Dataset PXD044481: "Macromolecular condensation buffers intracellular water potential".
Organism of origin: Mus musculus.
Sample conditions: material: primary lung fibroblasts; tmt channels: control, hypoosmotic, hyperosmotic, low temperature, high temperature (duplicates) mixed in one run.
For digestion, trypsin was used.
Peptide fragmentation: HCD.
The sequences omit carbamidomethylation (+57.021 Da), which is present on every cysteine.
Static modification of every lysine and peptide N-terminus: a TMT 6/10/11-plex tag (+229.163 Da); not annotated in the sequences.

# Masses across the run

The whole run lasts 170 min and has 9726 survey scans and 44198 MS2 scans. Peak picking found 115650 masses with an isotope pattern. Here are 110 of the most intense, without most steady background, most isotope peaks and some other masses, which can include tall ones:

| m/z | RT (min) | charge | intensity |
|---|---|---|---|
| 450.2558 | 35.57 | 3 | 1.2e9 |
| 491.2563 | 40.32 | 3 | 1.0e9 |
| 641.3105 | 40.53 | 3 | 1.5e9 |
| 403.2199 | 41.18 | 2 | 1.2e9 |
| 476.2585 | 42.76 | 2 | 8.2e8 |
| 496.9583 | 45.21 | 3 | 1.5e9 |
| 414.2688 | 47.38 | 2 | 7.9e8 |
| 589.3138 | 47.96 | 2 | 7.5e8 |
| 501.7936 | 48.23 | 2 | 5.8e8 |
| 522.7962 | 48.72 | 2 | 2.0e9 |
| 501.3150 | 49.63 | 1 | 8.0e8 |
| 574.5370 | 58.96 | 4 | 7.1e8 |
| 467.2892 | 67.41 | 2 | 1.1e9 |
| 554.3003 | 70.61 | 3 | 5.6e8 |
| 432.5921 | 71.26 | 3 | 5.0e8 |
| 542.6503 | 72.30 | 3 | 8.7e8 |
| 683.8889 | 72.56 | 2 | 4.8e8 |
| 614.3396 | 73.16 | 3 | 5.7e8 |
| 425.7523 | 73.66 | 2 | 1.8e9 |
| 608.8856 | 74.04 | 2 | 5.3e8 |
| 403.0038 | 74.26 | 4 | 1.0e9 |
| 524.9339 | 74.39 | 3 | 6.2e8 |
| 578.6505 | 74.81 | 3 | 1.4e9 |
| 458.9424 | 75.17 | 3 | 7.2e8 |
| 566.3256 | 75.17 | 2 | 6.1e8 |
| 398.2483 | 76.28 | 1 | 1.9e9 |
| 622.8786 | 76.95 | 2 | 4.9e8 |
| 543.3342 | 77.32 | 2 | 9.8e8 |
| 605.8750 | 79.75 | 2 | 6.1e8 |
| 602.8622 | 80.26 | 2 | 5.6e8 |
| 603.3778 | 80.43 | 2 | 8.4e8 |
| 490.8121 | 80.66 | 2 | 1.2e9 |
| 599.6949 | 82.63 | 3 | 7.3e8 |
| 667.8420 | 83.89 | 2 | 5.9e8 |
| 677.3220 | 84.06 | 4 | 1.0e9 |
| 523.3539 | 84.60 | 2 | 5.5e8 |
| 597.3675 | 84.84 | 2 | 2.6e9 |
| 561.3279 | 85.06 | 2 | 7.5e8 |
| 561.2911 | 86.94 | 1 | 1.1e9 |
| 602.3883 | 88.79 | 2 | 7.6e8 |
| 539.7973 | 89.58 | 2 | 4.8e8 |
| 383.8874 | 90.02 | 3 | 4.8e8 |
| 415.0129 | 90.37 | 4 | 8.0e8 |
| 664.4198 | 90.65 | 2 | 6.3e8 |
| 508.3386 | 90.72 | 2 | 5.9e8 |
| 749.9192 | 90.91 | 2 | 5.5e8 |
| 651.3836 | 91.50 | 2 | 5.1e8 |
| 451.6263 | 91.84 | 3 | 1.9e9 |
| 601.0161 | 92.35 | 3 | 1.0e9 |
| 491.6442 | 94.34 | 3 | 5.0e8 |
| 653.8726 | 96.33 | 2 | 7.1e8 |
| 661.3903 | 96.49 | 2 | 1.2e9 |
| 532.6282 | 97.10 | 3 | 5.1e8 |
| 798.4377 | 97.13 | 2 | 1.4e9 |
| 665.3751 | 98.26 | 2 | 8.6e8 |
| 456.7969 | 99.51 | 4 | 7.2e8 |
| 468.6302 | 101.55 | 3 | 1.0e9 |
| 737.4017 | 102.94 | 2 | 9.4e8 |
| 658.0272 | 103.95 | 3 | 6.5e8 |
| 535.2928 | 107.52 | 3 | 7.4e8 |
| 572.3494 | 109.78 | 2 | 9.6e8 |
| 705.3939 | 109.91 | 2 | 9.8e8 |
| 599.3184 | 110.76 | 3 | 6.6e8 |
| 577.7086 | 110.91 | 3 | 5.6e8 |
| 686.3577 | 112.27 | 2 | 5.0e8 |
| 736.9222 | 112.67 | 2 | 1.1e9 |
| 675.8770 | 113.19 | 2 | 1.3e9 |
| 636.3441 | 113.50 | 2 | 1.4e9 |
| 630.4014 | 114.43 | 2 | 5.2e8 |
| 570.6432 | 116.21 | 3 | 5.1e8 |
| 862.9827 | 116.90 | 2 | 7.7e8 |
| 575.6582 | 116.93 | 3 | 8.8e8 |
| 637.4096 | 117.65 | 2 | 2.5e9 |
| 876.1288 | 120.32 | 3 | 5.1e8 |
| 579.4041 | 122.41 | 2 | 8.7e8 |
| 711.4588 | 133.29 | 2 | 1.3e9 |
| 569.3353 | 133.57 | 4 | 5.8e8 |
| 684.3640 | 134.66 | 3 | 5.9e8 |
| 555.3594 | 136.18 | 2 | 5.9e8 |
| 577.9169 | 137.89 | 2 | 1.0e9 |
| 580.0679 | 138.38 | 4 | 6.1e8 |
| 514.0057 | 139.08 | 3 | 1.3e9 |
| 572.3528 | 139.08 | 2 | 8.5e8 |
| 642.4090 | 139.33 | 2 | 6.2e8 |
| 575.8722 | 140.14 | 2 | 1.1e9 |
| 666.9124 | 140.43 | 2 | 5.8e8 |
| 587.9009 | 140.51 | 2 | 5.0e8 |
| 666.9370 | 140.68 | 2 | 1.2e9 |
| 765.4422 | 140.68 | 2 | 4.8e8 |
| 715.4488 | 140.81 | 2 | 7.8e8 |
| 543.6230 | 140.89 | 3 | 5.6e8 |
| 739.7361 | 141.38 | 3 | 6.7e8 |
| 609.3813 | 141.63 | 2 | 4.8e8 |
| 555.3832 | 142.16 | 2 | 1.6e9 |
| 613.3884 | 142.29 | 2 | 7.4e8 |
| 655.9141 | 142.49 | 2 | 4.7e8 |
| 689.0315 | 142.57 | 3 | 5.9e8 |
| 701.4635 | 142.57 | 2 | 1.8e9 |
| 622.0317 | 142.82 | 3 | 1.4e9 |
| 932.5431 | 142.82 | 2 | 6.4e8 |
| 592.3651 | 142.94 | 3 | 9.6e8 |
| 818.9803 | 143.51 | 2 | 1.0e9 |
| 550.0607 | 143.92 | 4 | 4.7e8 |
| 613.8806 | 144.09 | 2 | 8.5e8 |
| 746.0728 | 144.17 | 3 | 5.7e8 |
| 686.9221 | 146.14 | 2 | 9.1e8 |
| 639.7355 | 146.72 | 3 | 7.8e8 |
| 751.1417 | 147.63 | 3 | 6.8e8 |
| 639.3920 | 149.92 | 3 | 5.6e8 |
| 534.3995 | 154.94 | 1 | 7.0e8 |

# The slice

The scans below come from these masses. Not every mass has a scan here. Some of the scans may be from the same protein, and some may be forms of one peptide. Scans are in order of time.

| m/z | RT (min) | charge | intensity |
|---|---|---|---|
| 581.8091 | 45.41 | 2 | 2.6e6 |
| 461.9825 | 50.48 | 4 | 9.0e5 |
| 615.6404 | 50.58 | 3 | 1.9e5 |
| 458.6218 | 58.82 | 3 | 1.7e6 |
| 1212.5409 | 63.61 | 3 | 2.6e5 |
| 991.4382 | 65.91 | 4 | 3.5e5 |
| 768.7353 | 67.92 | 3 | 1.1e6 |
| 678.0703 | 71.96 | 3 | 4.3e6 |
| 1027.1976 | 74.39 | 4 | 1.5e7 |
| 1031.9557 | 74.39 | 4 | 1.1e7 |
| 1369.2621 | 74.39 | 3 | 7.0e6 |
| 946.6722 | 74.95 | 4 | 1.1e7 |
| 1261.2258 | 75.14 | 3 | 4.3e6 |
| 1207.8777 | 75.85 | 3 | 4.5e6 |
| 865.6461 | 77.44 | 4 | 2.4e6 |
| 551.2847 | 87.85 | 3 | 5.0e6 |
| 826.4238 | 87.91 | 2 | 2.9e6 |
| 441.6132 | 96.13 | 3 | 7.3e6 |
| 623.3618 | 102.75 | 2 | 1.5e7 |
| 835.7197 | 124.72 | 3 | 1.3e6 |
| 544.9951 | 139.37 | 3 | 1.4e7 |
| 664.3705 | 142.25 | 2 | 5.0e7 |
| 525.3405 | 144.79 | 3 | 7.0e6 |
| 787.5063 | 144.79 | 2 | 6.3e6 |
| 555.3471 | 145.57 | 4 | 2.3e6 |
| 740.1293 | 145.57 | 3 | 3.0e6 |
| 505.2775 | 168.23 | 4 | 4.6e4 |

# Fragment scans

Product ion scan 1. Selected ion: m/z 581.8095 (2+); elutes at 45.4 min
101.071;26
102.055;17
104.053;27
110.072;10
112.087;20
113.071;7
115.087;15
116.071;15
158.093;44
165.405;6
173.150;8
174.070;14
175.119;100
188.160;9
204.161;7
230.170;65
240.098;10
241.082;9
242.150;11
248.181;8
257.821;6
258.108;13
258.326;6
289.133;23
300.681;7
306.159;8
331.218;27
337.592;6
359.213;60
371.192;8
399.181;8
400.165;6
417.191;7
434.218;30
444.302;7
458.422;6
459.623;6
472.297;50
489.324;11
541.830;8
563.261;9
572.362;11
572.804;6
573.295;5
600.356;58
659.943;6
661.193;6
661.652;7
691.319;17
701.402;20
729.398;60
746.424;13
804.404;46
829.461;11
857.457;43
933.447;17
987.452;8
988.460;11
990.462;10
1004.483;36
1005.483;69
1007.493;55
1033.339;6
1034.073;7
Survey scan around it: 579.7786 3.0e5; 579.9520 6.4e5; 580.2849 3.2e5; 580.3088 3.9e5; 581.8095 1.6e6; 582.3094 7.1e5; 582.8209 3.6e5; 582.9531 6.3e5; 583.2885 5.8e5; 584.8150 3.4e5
Assignments:
175.119  y1+
230.170  tag ion
729.398  b4+
359.213  b1+
600.356  b3+
472.297  b2+
804.404  y6+
158.093  y1-NH3+
857.457  b5+
434.218  y3+
104.053  Imm-M
331.218  a1+
101.071  Imm-Q
289.133  y2-NH3+
701.402  a4+
112.087  Imm-R-NH3
691.319  y5+
102.055  Imm-E
258.108  int QE
242.150  int LQ
572.362  a3+
829.461  a5+
240.098  int QE-H2O
563.261  y4+
306.159  y2+
371.192  int LQE
417.191  y3-NH3+
444.302  a2+
572.804  precursor-H2O++
573.295  precursor-NH3++
Peptide matches:
1. ELQEQMR, 99%

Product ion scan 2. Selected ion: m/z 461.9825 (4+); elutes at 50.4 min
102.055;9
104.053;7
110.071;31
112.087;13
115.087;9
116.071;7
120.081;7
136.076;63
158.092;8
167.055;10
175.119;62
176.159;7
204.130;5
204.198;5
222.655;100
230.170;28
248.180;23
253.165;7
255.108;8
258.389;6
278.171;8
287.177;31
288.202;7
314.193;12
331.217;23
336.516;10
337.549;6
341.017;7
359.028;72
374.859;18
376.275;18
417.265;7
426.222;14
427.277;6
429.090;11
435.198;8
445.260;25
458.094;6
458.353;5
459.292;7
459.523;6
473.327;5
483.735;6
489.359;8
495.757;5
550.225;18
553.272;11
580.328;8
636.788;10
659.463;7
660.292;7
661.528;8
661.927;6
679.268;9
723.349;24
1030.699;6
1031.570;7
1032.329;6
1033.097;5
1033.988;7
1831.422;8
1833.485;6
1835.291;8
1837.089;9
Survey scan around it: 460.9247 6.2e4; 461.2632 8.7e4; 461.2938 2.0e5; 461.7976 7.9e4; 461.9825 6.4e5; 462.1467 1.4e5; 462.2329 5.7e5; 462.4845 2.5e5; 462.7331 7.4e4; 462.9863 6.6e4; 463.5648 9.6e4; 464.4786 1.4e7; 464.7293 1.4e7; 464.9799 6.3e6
Assignments:
222.655  y3++
136.076  Imm-Y
175.119  y1+
287.177  y4++
230.170  tag ion
445.260  b2+
723.349  b4+
331.217  b1+
550.225  int YN[+0.9840]DR
374.859  y8+++
426.222  y6++
112.087  Imm-R-NH3
314.193  y2-NH3+
553.272  y8-NH3++
636.788  b8++
336.516  y7+++
102.055  Imm-E
278.171  y4-H2O++
580.328  a3+
435.198  int DRY
158.092  y1-NH3+
417.265  a2+
427.277  y3-NH3+
495.757  y7-NH3++
Peptide matches:
1. TNYN[+0.9840]DRYDEIRR, 95%

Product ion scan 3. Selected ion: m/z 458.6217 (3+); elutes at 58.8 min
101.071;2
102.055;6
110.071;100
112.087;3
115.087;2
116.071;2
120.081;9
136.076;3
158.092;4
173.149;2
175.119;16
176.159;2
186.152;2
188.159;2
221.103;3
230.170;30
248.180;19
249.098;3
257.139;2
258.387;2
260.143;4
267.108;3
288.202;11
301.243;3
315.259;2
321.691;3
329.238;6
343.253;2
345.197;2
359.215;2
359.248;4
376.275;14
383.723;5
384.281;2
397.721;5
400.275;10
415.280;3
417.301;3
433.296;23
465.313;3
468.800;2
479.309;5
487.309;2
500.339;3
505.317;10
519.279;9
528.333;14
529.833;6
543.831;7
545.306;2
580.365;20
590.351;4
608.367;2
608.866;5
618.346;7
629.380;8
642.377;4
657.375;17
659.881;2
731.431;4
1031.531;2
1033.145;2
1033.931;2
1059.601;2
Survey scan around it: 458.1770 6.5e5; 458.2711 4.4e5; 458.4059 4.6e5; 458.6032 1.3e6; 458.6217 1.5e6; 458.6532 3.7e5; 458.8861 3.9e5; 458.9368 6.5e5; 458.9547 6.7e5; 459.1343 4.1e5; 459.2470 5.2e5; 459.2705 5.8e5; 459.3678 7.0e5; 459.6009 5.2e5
Assignments:
230.170  tag ion
175.119  y1+
288.202  y2+
543.831  b5++
102.055  Imm-E
479.309  b4++
158.092  y1-NH3+
415.280  b3++
112.087  Imm-R-NH3
343.253  b1+
101.071  Imm-Q
315.259  a1+
545.306  y4+
Peptide matches:
1. LKEQELR, 90%

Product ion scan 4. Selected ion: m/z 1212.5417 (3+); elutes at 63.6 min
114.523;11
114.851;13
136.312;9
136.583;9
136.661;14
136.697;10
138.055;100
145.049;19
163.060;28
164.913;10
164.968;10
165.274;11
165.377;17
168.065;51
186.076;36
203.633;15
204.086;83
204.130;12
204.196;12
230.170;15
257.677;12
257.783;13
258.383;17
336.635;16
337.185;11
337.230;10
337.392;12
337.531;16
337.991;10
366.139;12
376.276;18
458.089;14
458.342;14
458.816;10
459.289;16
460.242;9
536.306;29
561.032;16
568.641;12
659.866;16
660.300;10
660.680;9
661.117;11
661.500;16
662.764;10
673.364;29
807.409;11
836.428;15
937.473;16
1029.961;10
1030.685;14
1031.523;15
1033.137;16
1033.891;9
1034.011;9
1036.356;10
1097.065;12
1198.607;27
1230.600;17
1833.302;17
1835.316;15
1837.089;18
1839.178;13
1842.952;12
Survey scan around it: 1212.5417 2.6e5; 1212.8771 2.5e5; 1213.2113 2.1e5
Assignments: no assignments
Peptide matches: no reliable match

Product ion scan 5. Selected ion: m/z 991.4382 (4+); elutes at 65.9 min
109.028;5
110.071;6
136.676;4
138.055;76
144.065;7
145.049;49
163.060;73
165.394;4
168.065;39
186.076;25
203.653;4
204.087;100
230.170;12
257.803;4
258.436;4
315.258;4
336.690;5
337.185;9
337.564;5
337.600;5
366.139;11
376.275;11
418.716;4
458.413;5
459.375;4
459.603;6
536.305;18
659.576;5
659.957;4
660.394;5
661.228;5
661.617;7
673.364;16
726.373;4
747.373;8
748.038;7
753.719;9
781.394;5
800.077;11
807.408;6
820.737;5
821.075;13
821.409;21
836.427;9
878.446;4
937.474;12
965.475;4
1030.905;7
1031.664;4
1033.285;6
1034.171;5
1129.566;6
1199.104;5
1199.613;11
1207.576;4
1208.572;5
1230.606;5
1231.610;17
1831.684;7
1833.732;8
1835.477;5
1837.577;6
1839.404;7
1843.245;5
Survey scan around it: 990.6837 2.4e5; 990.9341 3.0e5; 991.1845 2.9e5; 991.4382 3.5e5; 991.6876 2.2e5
Assignments: no assignments
Peptide matches: unassigned

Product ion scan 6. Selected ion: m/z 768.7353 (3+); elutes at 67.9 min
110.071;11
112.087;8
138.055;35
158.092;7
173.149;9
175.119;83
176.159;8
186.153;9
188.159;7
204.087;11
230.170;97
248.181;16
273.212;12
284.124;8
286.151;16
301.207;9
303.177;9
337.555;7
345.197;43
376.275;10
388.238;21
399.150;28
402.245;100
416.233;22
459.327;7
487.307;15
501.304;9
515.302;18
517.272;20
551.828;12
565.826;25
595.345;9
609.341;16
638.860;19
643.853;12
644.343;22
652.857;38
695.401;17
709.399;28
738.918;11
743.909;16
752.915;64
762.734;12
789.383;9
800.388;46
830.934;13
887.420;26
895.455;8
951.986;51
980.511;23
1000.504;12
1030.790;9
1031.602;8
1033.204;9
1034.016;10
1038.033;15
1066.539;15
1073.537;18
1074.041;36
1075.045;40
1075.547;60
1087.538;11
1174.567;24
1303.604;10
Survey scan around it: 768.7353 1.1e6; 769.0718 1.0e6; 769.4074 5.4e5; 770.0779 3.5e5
Assignments: no assignments
Peptide matches: no confident match

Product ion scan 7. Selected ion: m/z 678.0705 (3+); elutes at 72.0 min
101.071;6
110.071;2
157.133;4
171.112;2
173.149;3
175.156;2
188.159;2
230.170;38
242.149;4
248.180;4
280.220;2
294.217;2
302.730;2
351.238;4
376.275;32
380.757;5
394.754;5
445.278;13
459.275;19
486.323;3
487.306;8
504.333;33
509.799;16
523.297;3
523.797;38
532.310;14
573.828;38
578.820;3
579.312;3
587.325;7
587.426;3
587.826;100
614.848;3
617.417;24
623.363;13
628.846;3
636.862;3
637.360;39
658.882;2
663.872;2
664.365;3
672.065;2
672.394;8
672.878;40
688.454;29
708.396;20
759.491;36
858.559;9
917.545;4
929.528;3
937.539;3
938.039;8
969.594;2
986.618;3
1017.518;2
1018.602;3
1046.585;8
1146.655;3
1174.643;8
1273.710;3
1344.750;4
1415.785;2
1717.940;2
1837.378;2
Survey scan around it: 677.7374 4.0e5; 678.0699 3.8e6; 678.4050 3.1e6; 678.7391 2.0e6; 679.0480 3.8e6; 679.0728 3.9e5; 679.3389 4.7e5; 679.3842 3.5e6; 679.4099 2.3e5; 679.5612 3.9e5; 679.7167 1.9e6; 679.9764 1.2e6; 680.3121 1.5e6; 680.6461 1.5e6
Assignments:
587.826  b6++
672.878  b8++
637.360  b7++
230.170  tag ion
523.797  b5++
759.491  y5+
504.333  y2+
376.275  y1+
688.454  y4+
617.417  y3+
708.396  b9++
459.275  b4++
858.559  y6+
1174.643  b6+
1046.585  b5+
487.306  y2-NH3+
672.394  precursor-NH3+++
101.071  Imm-Q
394.754  b3++
917.545  b4+
1344.750  b8+
351.238  b2++
242.149  int LQ
578.820  b6-H2O++
587.426  b1+
664.365  b8-NH3++
986.618  y7+
486.323  y2-H2O+
1273.710  b7+
1146.655  a6+
628.846  b7-NH3++
579.312  b6-NH3++
1415.785  b9+
294.217  b1++
171.112  int VA
663.872  b8-H2O++
672.065  precursor-H2O+++
969.594  y7-NH3+
Peptide matches:
1. KNSEEQVAALQK, 99%

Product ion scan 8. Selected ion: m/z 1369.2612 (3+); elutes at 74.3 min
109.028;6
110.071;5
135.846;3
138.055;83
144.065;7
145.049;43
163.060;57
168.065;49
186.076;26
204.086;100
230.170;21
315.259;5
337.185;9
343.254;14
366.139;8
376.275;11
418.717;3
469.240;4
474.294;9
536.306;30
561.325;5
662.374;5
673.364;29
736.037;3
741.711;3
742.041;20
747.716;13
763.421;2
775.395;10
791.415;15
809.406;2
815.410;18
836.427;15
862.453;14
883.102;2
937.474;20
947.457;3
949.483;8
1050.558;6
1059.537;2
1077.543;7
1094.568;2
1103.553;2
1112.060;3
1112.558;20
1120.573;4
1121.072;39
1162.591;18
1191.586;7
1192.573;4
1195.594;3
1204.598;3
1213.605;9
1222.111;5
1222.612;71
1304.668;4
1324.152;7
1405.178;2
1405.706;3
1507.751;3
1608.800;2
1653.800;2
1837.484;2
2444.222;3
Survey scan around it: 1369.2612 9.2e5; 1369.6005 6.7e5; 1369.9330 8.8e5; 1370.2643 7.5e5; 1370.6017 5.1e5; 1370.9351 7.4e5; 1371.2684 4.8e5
Assignments:
204.086  ox HexNAc
138.055  ox HexNAc fragment
1222.612  Y1++
168.065  ox HexNAc-2H2O
1121.072  Y0++
536.306  y2+
673.364  y3+
186.076  ox HexNAc-H2O
230.170  tag ion
937.474  y5+
815.410  Y1+++
791.415  b5+
836.427  y4+
343.254  b1+
862.453  b6+
747.716  Y0+++
376.275  y1+
337.185  y3++
474.294  b2+
366.139  ox HexHexNAc
949.483  b7+
1324.152  Y2++
1077.543  b8+
144.065  ox HexNAc fragment
1191.586  b9+
1050.558  y6+
561.325  b3+
315.259  a1+
662.374  b4+
110.071  Imm-H
1304.668  b10+
469.240  y5++
2444.222  Y1+
1405.706  b11+
418.717  y4++
1059.537  b8-H2O+
763.421  a5+
883.102  Y2+++
1405.178  Y3++
Peptide matches:
1. LMSTEASQN[+1864.6342]ITYHCK, 90%

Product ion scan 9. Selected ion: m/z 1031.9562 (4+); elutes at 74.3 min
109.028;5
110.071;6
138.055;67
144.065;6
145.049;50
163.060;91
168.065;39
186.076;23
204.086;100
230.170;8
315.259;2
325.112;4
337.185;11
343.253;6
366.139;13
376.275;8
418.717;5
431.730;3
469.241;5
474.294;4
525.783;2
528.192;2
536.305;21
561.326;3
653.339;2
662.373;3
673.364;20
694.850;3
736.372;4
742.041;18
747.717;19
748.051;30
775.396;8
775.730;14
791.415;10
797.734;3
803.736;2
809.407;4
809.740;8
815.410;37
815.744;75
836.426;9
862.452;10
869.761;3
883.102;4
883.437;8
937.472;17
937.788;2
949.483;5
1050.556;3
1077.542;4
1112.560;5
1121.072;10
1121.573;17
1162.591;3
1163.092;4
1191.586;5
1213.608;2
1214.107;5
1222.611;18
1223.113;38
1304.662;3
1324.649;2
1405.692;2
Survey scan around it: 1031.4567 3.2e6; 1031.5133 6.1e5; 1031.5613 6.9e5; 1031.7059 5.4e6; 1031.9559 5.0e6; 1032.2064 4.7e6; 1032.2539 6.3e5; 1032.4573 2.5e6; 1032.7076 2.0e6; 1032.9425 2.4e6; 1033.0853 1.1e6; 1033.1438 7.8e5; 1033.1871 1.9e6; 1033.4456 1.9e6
Assignments:
204.086  ox HexNAc
815.744  Y1+++ iso1
138.055  ox HexNAc fragment
168.065  ox HexNAc-2H2O
1223.113  Y1++ iso1
815.410  Y1+++
748.051  Y0+++ iso1
186.076  ox HexNAc-H2O
536.305  y2+
673.364  y3+
747.717  Y0+++
1222.611  Y1++
1121.573  Y0++ iso1
937.472  y5+
366.139  ox HexHexNAc
337.185  y3++
1121.072  Y0++
791.415  b5+
862.452  b6+
836.426  y4+
883.437  Y2+++ iso1
376.275  y1+
230.170  tag ion
343.253  b1+
144.065  ox HexNAc fragment
110.071  Imm-H
469.241  y5++
1191.586  b9+
949.483  b7+
418.717  y4++
883.102  Y2+++
474.294  b2+
1077.542  b8+
1050.556  y6+
662.373  b4+
1304.662  b10+
561.326  b3+
315.259  a1+
528.192  ox Hex2HexNAc
525.783  y6++
Peptide matches:
1. LMSTEASQNITYHCK plus an N-glycan near 1882 Da; its composition is open, taking the precursor as the M+2 isotope peak, 90%

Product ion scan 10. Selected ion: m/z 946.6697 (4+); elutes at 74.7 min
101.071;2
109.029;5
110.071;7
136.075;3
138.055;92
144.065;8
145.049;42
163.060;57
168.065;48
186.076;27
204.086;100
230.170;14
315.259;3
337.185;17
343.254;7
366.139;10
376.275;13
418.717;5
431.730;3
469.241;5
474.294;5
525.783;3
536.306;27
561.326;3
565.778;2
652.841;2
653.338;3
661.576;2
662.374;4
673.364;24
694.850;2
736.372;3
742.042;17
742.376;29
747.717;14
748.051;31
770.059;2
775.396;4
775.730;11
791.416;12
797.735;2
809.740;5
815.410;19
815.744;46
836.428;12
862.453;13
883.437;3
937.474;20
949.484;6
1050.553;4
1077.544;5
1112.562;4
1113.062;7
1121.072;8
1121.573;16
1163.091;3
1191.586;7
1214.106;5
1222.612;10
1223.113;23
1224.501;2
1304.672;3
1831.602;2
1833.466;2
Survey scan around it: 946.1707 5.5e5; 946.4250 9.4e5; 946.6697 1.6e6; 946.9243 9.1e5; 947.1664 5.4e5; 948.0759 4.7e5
Assignments:
204.086  ox HexNAc
138.055  ox HexNAc fragment
168.065  ox HexNAc-2H2O
815.744  Y1+++ iso1
748.051  Y0+++ iso1
186.076  ox HexNAc-H2O
536.306  y2+
673.364  y3+
1223.113  Y1++ iso1
937.474  y5+
815.410  Y1+++
337.185  y3++
1121.573  Y0++ iso1
230.170  tag ion
747.717  Y0+++
862.453  b6+
376.275  y1+
791.416  b5+
836.428  y4+
1222.612  Y1++
366.139  ox HexHexNAc
1121.072  Y0++
144.065  ox HexNAc fragment
343.254  b1+
110.071  Imm-H
1191.586  b9+
949.484  b7+
1077.544  b8+
474.294  b2+
469.241  y5++
418.717  y4++
662.374  b4+
1050.553  y6+
561.326  b3+
1304.672  b10+
136.075  Imm-Y
315.259  a1+
525.783  y6++
101.071  Imm-Q
Peptide matches:
1. LMSTEASQN[+1540.5285]ITYHCK isolated at M+2, 90%

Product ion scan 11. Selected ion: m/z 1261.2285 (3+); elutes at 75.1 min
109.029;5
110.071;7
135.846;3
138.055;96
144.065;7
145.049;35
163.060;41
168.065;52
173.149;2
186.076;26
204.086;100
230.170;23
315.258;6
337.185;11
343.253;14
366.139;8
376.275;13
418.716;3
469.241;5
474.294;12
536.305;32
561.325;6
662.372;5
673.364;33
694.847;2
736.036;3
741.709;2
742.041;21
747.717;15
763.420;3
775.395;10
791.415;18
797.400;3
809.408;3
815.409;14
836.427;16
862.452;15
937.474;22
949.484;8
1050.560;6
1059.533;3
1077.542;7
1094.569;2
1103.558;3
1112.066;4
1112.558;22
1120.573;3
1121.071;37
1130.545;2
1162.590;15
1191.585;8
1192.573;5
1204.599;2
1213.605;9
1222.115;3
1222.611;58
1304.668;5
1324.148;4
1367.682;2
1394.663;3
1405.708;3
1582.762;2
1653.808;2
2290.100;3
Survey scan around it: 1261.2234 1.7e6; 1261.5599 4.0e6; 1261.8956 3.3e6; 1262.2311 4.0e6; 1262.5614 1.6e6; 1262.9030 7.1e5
Assignments:
204.086  ox HexNAc
138.055  ox HexNAc fragment
1222.611  Y1++
168.065  ox HexNAc-2H2O
1121.071  Y0++
673.364  y3+
536.305  y2+
186.076  ox HexNAc-H2O
230.170  tag ion
937.474  y5+
791.415  b5+
836.427  y4+
747.717  Y0+++
862.452  b6+
815.409  Y1+++
343.253  b1+
376.275  y1+
474.294  b2+
337.185  y3++
366.139  ox HexHexNAc
949.484  b7+
1191.585  b9+
144.065  ox HexNAc fragment
1077.542  b8+
110.071  Imm-H
561.325  b3+
315.258  a1+
1050.560  y6+
662.372  b4+
1304.668  b10+
469.241  y5++
1324.148  Y2++
418.716  y4++
763.420  a5+
1059.533  b8-H2O+
1405.708  b11+
Peptide matches:
1. LMSTEASQN[+1540.5285]ITYHCK, 90%

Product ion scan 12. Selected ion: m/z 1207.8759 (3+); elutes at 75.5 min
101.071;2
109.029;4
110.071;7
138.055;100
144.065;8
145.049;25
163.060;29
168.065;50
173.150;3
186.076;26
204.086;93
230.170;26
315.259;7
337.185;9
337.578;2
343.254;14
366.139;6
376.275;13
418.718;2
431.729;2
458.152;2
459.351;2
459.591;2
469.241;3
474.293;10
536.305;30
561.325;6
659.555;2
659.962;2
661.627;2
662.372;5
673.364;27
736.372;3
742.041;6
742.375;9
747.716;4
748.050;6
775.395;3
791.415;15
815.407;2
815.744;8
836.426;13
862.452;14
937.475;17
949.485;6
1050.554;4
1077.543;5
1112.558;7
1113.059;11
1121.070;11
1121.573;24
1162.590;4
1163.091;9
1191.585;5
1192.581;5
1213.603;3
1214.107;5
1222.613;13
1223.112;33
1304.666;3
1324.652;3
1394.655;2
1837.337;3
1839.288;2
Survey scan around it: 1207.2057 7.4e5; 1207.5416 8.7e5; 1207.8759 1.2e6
Assignments:
138.055  ox HexNAc fragment
204.086  ox HexNAc
168.065  ox HexNAc-2H2O
1223.112  Y1++ iso1
536.305  y2+
673.364  y3+
186.076  ox HexNAc-H2O
230.170  tag ion
1121.573  Y0++ iso1
937.475  y5+
791.415  b5+
343.254  b1+
862.452  b6+
376.275  y1+
836.426  y4+
1222.613  Y1++
1121.070  Y0++
474.293  b2+
337.185  y3++
144.065  ox HexNAc fragment
815.744  Y1+++ iso1
110.071  Imm-H
315.259  a1+
748.050  Y0+++ iso1
949.485  b7+
366.139  ox HexHexNAc
561.325  b3+
1077.543  b8+
1192.581  b9+ iso1
1191.585  b9+
662.372  b4+
1050.554  y6+
747.716  Y0+++
1304.666  b10+
469.241  y5++
418.718  y4++
815.407  Y1+++
101.071  Imm-Q
Peptide matches:
1. LMSTEASQN[+1378.4757]ITYHCK isolated at M+2, 90%

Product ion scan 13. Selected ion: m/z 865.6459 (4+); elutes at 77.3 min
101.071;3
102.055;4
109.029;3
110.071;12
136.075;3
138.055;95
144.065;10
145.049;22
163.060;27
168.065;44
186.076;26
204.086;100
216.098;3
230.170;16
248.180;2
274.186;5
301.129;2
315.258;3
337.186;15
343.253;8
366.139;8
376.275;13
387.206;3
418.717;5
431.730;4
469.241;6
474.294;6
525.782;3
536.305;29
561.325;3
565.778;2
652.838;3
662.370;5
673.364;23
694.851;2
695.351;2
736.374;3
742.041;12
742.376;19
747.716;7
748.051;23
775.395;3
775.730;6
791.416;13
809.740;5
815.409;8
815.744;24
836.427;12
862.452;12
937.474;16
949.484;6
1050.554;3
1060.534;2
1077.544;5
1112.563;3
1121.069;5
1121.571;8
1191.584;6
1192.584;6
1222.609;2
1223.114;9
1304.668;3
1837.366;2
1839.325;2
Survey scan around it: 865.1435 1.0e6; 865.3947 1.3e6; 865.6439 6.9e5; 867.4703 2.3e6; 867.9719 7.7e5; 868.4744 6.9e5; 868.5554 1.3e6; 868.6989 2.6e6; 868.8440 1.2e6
Assignments:
204.086  ox HexNAc
138.055  ox HexNAc fragment
168.065  ox HexNAc-2H2O
536.305  y2+
186.076  ox HexNAc-H2O
815.744  Y1+++ iso1
673.364  y3+
748.051  Y0+++ iso1
937.474  y5+
230.170  tag ion
337.186  y3++
791.416  b5+
376.275  y1+
862.452  b6+
836.427  y4+
110.071  Imm-H
144.065  ox HexNAc fragment
1223.114  Y1++ iso1
343.253  b1+
1121.571  Y0++ iso1
815.409  Y1+++
366.139  ox HexHexNAc
747.716  Y0+++
1192.584  b9+ iso1
1191.584  b9+
474.294  b2+
949.484  b7+
469.241  y5++
662.370  b4+
418.717  y4++
1077.544  b8+
1121.069  Y0++
102.055  Imm-E
561.325  b3+
136.075  Imm-Y
1050.554  y6+
101.071  Imm-Q
525.782  y6++
216.098  int SQ
315.258  a1+
1304.668  b10+
301.129  int YH
1222.609  Y1++
Peptide matches:
1. LMSTEASQN[+1216.4229]ITYHCK isolated at M+2, 90%

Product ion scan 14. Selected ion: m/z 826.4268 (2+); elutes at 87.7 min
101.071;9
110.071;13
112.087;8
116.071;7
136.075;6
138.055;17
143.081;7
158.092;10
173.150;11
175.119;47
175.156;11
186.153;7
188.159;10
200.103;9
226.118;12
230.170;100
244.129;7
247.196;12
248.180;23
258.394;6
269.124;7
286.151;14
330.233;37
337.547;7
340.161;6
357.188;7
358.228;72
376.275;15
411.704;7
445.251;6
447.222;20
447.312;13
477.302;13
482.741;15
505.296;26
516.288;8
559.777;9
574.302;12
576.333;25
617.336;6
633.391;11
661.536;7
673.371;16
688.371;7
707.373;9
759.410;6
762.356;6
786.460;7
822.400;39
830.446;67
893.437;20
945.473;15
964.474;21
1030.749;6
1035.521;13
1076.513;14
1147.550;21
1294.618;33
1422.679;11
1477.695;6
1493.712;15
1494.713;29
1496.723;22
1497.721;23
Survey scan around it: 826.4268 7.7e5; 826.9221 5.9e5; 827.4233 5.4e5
Assignments:
230.170  tag ion
358.228  b1+
830.446  y9+
175.119  y1+
822.400  b5+
330.233  a1+
1294.618  y13+
505.296  b2+
576.333  b3+
964.474  b7+
1147.550  y12+
893.437  b6+
945.473  y10+
286.151  y2-NH3+
1076.513  y11+
477.302  a2+
226.118  int AAT-H2O
158.092  y1-NH3+
707.373  b4+
200.103  int AQ
101.071  Imm-Q
112.087  Imm-R-NH3
516.288  y5+
357.188  y3-NH3+
688.371  y7+
143.081  int AA
244.129  int AAT
759.410  y8+
445.251  y4+
617.336  y6+
Peptide matches:
1. QFAMDAAATAAAQR, 99%

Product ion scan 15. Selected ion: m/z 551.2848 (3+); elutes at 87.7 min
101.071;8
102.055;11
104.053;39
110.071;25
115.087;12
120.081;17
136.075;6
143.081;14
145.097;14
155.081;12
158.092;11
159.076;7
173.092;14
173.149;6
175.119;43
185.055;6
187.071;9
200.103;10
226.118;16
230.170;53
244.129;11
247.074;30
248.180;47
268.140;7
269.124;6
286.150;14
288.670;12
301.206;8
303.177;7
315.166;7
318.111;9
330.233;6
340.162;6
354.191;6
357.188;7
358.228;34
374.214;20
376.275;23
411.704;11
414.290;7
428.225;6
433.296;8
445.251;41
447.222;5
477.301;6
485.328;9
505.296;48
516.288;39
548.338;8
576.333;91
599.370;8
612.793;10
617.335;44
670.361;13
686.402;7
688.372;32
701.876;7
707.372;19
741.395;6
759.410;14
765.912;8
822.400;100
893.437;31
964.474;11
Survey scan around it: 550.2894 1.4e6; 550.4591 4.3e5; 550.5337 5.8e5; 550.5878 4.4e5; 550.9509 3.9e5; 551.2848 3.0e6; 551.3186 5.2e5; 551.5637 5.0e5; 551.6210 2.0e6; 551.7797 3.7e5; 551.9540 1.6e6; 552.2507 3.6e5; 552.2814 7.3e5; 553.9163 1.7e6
Same neutral mass as scan 14, at another charge and at about the same time. Recurring here: scan 14's b6+, b7+, y1+, y4+, y5+, y6+, y7+ and y8+.
Assignments:
822.400  b5+
576.333  b3+
230.170  tag ion
505.296  b2+
617.335  y6+
175.119  y1+
445.251  y4+
516.288  y5+
104.053  Imm-M
358.228  b1+
688.372  y7+
893.437  b6+
247.074  int MD
374.214  y3+
707.372  b4+
120.081  Imm-F
226.118  int AAT-H2O
286.150  y2-NH3+
173.092  int AT
143.081  int AA
759.410  y8+
145.097  int AT-CO
670.361  y7-H2O+
155.081  int AT-H2O
115.087  int AA-CO
244.129  int AAT
964.474  b7+
158.092  y1-NH3+
200.103  int AQ
318.111  int AMD
187.071  int DA
101.071  Imm-Q
548.338  a3+
159.076  int DA-CO
303.177  y2+
357.188  y3-NH3+
315.166  int AAAT
741.395  y8-H2O+
477.301  a2+
330.233  a1+
428.225  y4-NH3+
Peptide matches:
1. QFAMDAAATAAAQR, 99%

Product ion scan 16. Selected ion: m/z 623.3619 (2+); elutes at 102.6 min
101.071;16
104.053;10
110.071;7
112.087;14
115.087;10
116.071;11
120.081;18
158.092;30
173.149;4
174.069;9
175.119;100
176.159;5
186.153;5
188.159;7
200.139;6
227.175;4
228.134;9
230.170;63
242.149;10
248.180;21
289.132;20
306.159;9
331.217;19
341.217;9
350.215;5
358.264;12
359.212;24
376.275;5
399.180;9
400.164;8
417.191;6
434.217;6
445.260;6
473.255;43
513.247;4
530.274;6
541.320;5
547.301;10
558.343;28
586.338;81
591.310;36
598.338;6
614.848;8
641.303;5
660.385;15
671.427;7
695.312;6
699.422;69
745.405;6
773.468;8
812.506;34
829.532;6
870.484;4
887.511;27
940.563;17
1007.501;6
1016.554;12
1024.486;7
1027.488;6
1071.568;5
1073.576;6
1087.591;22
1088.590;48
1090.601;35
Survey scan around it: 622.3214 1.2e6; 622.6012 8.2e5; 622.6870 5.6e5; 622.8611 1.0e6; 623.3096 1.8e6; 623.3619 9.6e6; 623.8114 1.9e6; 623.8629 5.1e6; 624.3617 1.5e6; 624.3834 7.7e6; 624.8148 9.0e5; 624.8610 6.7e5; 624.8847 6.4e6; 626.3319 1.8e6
Assignments:
175.119  y1+
586.338  b3+
699.422  b4+
230.170  tag ion
473.255  b2+
812.506  b5+
158.092  y1-NH3+
558.343  a3+
887.511  y7+
359.212  b1+
289.132  y2-NH3+
331.217  a1+
940.563  b6+
101.071  Imm-Q
660.385  y5+
112.087  Imm-R-NH3
104.053  Imm-M
547.301  y4+
242.149  int LQ
341.217  int NII
306.159  y2+
228.134  int NI
773.468  y6+
614.848  precursor-NH3++
671.427  a4+
417.191  y3-NH3+
200.139  int NI-CO
434.217  y3+
445.260  a2+
530.274  y4-NH3+
227.175  int II
870.484  y7-NH3+
Peptide matches:
1. ENIILQMR, 99%

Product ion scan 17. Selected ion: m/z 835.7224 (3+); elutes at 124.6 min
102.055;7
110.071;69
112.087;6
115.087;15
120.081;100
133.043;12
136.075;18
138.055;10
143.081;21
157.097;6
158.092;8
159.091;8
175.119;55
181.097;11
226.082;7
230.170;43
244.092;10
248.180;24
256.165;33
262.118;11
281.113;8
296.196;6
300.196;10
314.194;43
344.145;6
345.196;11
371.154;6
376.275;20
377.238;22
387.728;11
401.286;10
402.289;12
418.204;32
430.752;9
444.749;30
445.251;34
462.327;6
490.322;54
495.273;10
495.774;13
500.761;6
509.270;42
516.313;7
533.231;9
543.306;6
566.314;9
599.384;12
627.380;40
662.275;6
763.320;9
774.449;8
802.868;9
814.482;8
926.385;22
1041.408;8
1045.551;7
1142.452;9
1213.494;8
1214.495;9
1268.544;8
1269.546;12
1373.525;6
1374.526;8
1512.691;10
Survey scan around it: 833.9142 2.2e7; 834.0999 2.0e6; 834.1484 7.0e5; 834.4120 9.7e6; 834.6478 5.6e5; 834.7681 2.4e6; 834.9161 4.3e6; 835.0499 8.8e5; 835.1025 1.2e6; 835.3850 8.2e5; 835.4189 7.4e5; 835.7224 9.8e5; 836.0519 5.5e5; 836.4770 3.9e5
Assignments:
120.081  Imm-F
110.071  Imm-H
175.119  y1+
490.322  b2+
314.194  b3++
230.170  tag ion
509.270  b6++
627.380  b3+
445.251  b5++ iso1
418.204  y3+
444.749  b5++
377.238  b1+
926.385  y7+
136.075  Imm-Y
599.384  a3+
133.043  Imm-C(cam)
387.728  b4++
262.118  int FN
244.092  int NE
1214.495  y10+ iso1
763.320  y6+
1142.452  y9+
533.231  y4+
1041.408  y8+
1374.526  y11+ iso1
774.449  b4+
1213.494  y10+
158.092  y1-NH3+
226.082  int NE-H2O
102.055  Imm-E
112.087  Imm-R-NH3
500.761  b6-NH3++
462.327  a2+
1373.525  y11+
662.275  y5+
Peptide matches:
1. FLHFNELCATDYTEDNER isolated at M+2, 99%

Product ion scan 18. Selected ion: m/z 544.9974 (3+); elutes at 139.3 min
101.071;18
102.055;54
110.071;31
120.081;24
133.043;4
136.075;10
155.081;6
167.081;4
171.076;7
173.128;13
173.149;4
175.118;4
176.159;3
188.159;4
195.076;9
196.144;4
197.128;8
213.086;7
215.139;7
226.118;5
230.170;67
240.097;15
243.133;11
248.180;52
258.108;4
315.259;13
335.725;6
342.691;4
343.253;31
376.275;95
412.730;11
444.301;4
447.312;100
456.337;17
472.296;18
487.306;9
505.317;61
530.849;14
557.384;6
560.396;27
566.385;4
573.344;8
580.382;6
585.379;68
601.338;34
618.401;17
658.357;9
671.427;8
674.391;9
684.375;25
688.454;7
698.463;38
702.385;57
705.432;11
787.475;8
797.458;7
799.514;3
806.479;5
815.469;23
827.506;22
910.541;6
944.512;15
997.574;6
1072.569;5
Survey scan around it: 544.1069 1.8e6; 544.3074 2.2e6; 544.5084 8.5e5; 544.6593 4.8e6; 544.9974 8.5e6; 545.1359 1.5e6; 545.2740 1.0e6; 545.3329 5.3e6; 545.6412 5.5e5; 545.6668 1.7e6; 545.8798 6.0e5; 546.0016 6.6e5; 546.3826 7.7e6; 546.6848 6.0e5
Assignments:
376.275  y1+
585.379  b3+
230.170  tag ion
505.317  y2+
102.055  Imm-E
698.463  b4+
343.253  b1+
827.506  b5+
618.401  y3+
456.337  b2+
315.259  a1+
705.432  y4+
487.306  y2-H2O+
557.384  a3+
910.541  b6-H2O+
997.574  b7-H2O+
806.479  y5+
799.514  a5+
Peptide matches:
1. ILELETSLEK, 99%

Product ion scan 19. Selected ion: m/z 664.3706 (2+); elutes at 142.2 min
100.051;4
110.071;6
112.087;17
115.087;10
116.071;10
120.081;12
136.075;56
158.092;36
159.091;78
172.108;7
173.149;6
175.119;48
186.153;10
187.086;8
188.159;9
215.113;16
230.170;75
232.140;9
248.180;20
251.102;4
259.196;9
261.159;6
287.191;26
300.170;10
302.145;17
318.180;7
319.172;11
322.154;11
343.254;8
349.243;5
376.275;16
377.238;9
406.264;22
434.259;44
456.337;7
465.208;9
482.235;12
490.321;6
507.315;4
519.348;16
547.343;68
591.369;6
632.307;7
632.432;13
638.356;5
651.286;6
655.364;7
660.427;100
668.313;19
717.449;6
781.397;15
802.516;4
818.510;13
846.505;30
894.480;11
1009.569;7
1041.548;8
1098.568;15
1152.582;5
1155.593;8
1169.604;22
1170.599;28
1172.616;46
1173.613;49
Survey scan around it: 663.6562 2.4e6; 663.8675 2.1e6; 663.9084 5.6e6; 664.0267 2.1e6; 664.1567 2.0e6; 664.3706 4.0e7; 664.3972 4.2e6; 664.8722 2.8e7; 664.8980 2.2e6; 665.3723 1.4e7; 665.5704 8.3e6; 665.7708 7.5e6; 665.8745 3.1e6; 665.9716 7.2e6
Assignments:
660.427  b4+
159.091  Imm-W
230.170  tag ion
547.343  b3+
136.075  Imm-Y
175.119  y1+
434.259  b2+
158.092  y1-NH3+
846.505  b5+
287.191  b1+
406.264  a2+
668.313  y5+
112.087  Imm-R-NH3
302.145  y3-NH3+
215.113  y2-NH3+
519.348  a3+
781.397  y6+
632.432  a4+
818.510  a5+
120.081  Imm-F
482.235  y4+
319.172  y3+
894.480  y7+
300.170  int LW
465.208  y4-NH3+
232.140  y2+
259.196  a1+
1041.548  y8+
1009.569  b6+
655.364  precursor-H2O++
261.159  int FL
651.286  y5-NH3+
251.102  int YS
Peptide matches:
1. GFLLWYSGR, 99%

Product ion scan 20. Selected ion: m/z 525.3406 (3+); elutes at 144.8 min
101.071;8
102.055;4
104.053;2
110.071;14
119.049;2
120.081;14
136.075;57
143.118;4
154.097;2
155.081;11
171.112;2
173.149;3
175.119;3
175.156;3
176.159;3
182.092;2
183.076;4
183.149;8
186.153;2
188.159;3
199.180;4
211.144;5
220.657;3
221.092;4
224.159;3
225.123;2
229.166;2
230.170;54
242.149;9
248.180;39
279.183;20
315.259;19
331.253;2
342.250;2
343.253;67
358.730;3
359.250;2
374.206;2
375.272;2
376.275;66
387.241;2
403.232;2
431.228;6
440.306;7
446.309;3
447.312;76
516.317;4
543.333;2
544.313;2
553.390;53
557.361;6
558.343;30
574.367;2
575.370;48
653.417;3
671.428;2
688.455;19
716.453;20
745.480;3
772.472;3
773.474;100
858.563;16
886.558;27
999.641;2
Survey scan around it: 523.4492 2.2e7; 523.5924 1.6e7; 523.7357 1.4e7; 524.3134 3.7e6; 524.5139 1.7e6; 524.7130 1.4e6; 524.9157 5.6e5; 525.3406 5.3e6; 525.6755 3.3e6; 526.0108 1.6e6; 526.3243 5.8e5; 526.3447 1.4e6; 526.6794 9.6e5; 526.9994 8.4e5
Assignments:
773.474  b5+
447.312  y2+
343.253  b1+
376.275  y1+
136.075  Imm-Y
230.170  tag ion
553.390  b3+
575.370  y3+
558.343  y3-NH3+
886.558  b6+
716.453  b4+
688.455  y4+
315.259  a1+
858.563  y6+
242.149  int LQ
101.071  Imm-Q
183.149  int PL-CO
440.306  b2+
557.361  y3-H2O+
431.228  int PLYG
211.144  int PL
143.118  int GL-CO
221.092  int YG
224.159  y2++
745.480  a5+
999.641  b7+
171.112  int GL
671.428  y4-NH3+
359.250  y1-NH3+
544.313  int PLYGL
374.206  int PLY
Peptide matches:
1. LPLYGLLQAK, 99%

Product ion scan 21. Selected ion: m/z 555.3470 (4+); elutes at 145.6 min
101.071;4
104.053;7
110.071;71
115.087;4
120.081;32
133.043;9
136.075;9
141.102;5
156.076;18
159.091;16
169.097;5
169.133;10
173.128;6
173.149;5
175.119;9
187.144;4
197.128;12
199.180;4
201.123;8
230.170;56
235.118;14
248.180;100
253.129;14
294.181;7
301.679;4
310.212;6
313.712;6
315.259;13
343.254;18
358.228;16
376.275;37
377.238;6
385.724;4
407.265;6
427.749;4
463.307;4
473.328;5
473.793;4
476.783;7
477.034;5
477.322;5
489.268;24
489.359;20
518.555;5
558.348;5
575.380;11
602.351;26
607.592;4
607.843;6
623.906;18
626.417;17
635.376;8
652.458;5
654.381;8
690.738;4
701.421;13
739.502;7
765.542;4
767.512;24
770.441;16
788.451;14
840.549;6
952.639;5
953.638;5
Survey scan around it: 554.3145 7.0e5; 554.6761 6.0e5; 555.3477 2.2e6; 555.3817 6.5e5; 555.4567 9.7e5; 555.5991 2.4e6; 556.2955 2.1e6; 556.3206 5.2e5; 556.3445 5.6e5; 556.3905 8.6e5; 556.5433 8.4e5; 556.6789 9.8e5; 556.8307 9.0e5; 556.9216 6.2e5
Assignments:
110.071  Imm-H
230.170  tag ion
376.275  y1+
602.351  b3+
489.268  b2+
489.359  y2+
623.906  y9++
626.417  y3+
358.228  b1+
770.441  b5-H2O+
788.451  b5+
701.421  b4+
575.380  y8++
294.181  int PPV
739.502  y4+
104.053  Imm-M
407.265  int PPVL
313.712  y3++
310.212  int PVL
840.549  y5+
953.638  y6+
477.322  y6++
101.071  Imm-Q
Peptide matches:
1. QMLVSLAPPVLTLHLK, 99%

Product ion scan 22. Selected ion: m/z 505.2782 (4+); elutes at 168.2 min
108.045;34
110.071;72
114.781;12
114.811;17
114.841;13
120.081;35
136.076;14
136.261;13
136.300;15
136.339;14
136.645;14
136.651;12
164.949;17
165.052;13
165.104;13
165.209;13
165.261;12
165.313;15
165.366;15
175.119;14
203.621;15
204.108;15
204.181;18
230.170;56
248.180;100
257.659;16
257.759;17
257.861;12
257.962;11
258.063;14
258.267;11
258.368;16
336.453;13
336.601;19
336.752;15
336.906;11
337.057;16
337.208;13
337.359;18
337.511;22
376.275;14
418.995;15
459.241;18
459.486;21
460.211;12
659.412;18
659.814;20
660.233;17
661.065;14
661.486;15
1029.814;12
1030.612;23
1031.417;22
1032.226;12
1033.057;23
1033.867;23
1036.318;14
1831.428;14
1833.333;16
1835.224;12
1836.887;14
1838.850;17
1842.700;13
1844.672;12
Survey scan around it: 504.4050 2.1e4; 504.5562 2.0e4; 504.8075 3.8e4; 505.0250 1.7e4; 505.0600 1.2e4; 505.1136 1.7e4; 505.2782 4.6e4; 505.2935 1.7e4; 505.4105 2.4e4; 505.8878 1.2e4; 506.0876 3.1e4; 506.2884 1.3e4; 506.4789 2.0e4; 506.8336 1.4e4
Assignments: no assignments
Peptide matches: unidentified

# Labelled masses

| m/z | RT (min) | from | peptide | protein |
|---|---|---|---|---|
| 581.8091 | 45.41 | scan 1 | ELQEQMR | Golga4 |
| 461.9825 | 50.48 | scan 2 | TNYN[+0.9840]DRYDEIRR | Rpl7a |
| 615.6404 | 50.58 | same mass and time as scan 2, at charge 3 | TNYN[+0.9840]DRYDEIRR | Rpl7a |
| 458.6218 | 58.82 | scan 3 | LKEQELR | Golga4 |
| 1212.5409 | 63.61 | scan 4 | unknown | - |
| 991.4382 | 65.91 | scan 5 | unknown | - |
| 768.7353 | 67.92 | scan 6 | unknown | - |
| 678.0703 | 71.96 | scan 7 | KNSEEQVAALQK | Golga4 |
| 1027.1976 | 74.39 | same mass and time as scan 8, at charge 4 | LMSTEASQN[+1864.6342]ITYHCK | Col1a1 |
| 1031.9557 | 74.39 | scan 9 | LMSTEASQNITYHCK plus an N-glycan near 1882 Da; its composition is open, taking the precursor as the M+2 isotope peak | Col1a1 |
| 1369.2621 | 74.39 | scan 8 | LMSTEASQN[+1864.6342]ITYHCK | Col1a1 |
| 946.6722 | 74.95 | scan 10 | LMSTEASQN[+1540.5285]ITYHCK isolated at M+2 | Col1a1 |
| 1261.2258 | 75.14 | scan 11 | LMSTEASQN[+1540.5285]ITYHCK | Col1a1 |
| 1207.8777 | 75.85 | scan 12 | LMSTEASQN[+1378.4757]ITYHCK isolated at M+2 | Col1a1 |
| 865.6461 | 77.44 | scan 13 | LMSTEASQN[+1216.4229]ITYHCK isolated at M+2 | Col1a1 |
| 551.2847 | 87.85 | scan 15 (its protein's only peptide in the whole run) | QFAMDAAATAAAQR | Amotl2 (rests on one peptide) |
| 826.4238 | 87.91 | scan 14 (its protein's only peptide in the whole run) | QFAMDAAATAAAQR | Amotl2 (rests on one peptide) |
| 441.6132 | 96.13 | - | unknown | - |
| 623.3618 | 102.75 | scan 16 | ENIILQMR | Golga4 |
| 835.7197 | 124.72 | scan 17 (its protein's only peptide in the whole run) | FLHFNELCATDYTEDNER isolated at M+2 | Usp16 (rests on one peptide) |
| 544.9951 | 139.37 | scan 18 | ILELETSLEK | Golga4 |
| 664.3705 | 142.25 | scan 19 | GFLLWYSGR | Pcolce |
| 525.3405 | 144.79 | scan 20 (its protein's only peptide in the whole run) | LPLYGLLQAK | Avl9 (rests on one peptide) |
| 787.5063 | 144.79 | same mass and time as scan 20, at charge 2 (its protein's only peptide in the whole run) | LPLYGLLQAK | Avl9 (rests on one peptide) |
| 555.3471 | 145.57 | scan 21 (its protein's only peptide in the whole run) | QMLVSLAPPVLTLHLK | Usp16 (rests on one peptide) |
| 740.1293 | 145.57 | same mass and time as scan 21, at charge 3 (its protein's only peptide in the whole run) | QMLVSLAPPVLTLHLK | Usp16 (rests on one peptide) |
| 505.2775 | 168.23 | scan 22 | unknown | - |

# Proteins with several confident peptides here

- Scans 1, 3, 7, 16 and 18: 5 peptides of Golgin subfamily A member 4 (Golga4, Q91VW5). These scans cover residues 492-503, 526-532, 589-598, 926-933 and 2134-2140 of its 2238 residues.
- Scans 17 and 21: 2 peptides of Ubiquitin carboxyl-terminal hydrolase 16 (Usp16, Q99LG0). These scans cover residues 462-479 and 684-699 of its 825 residues.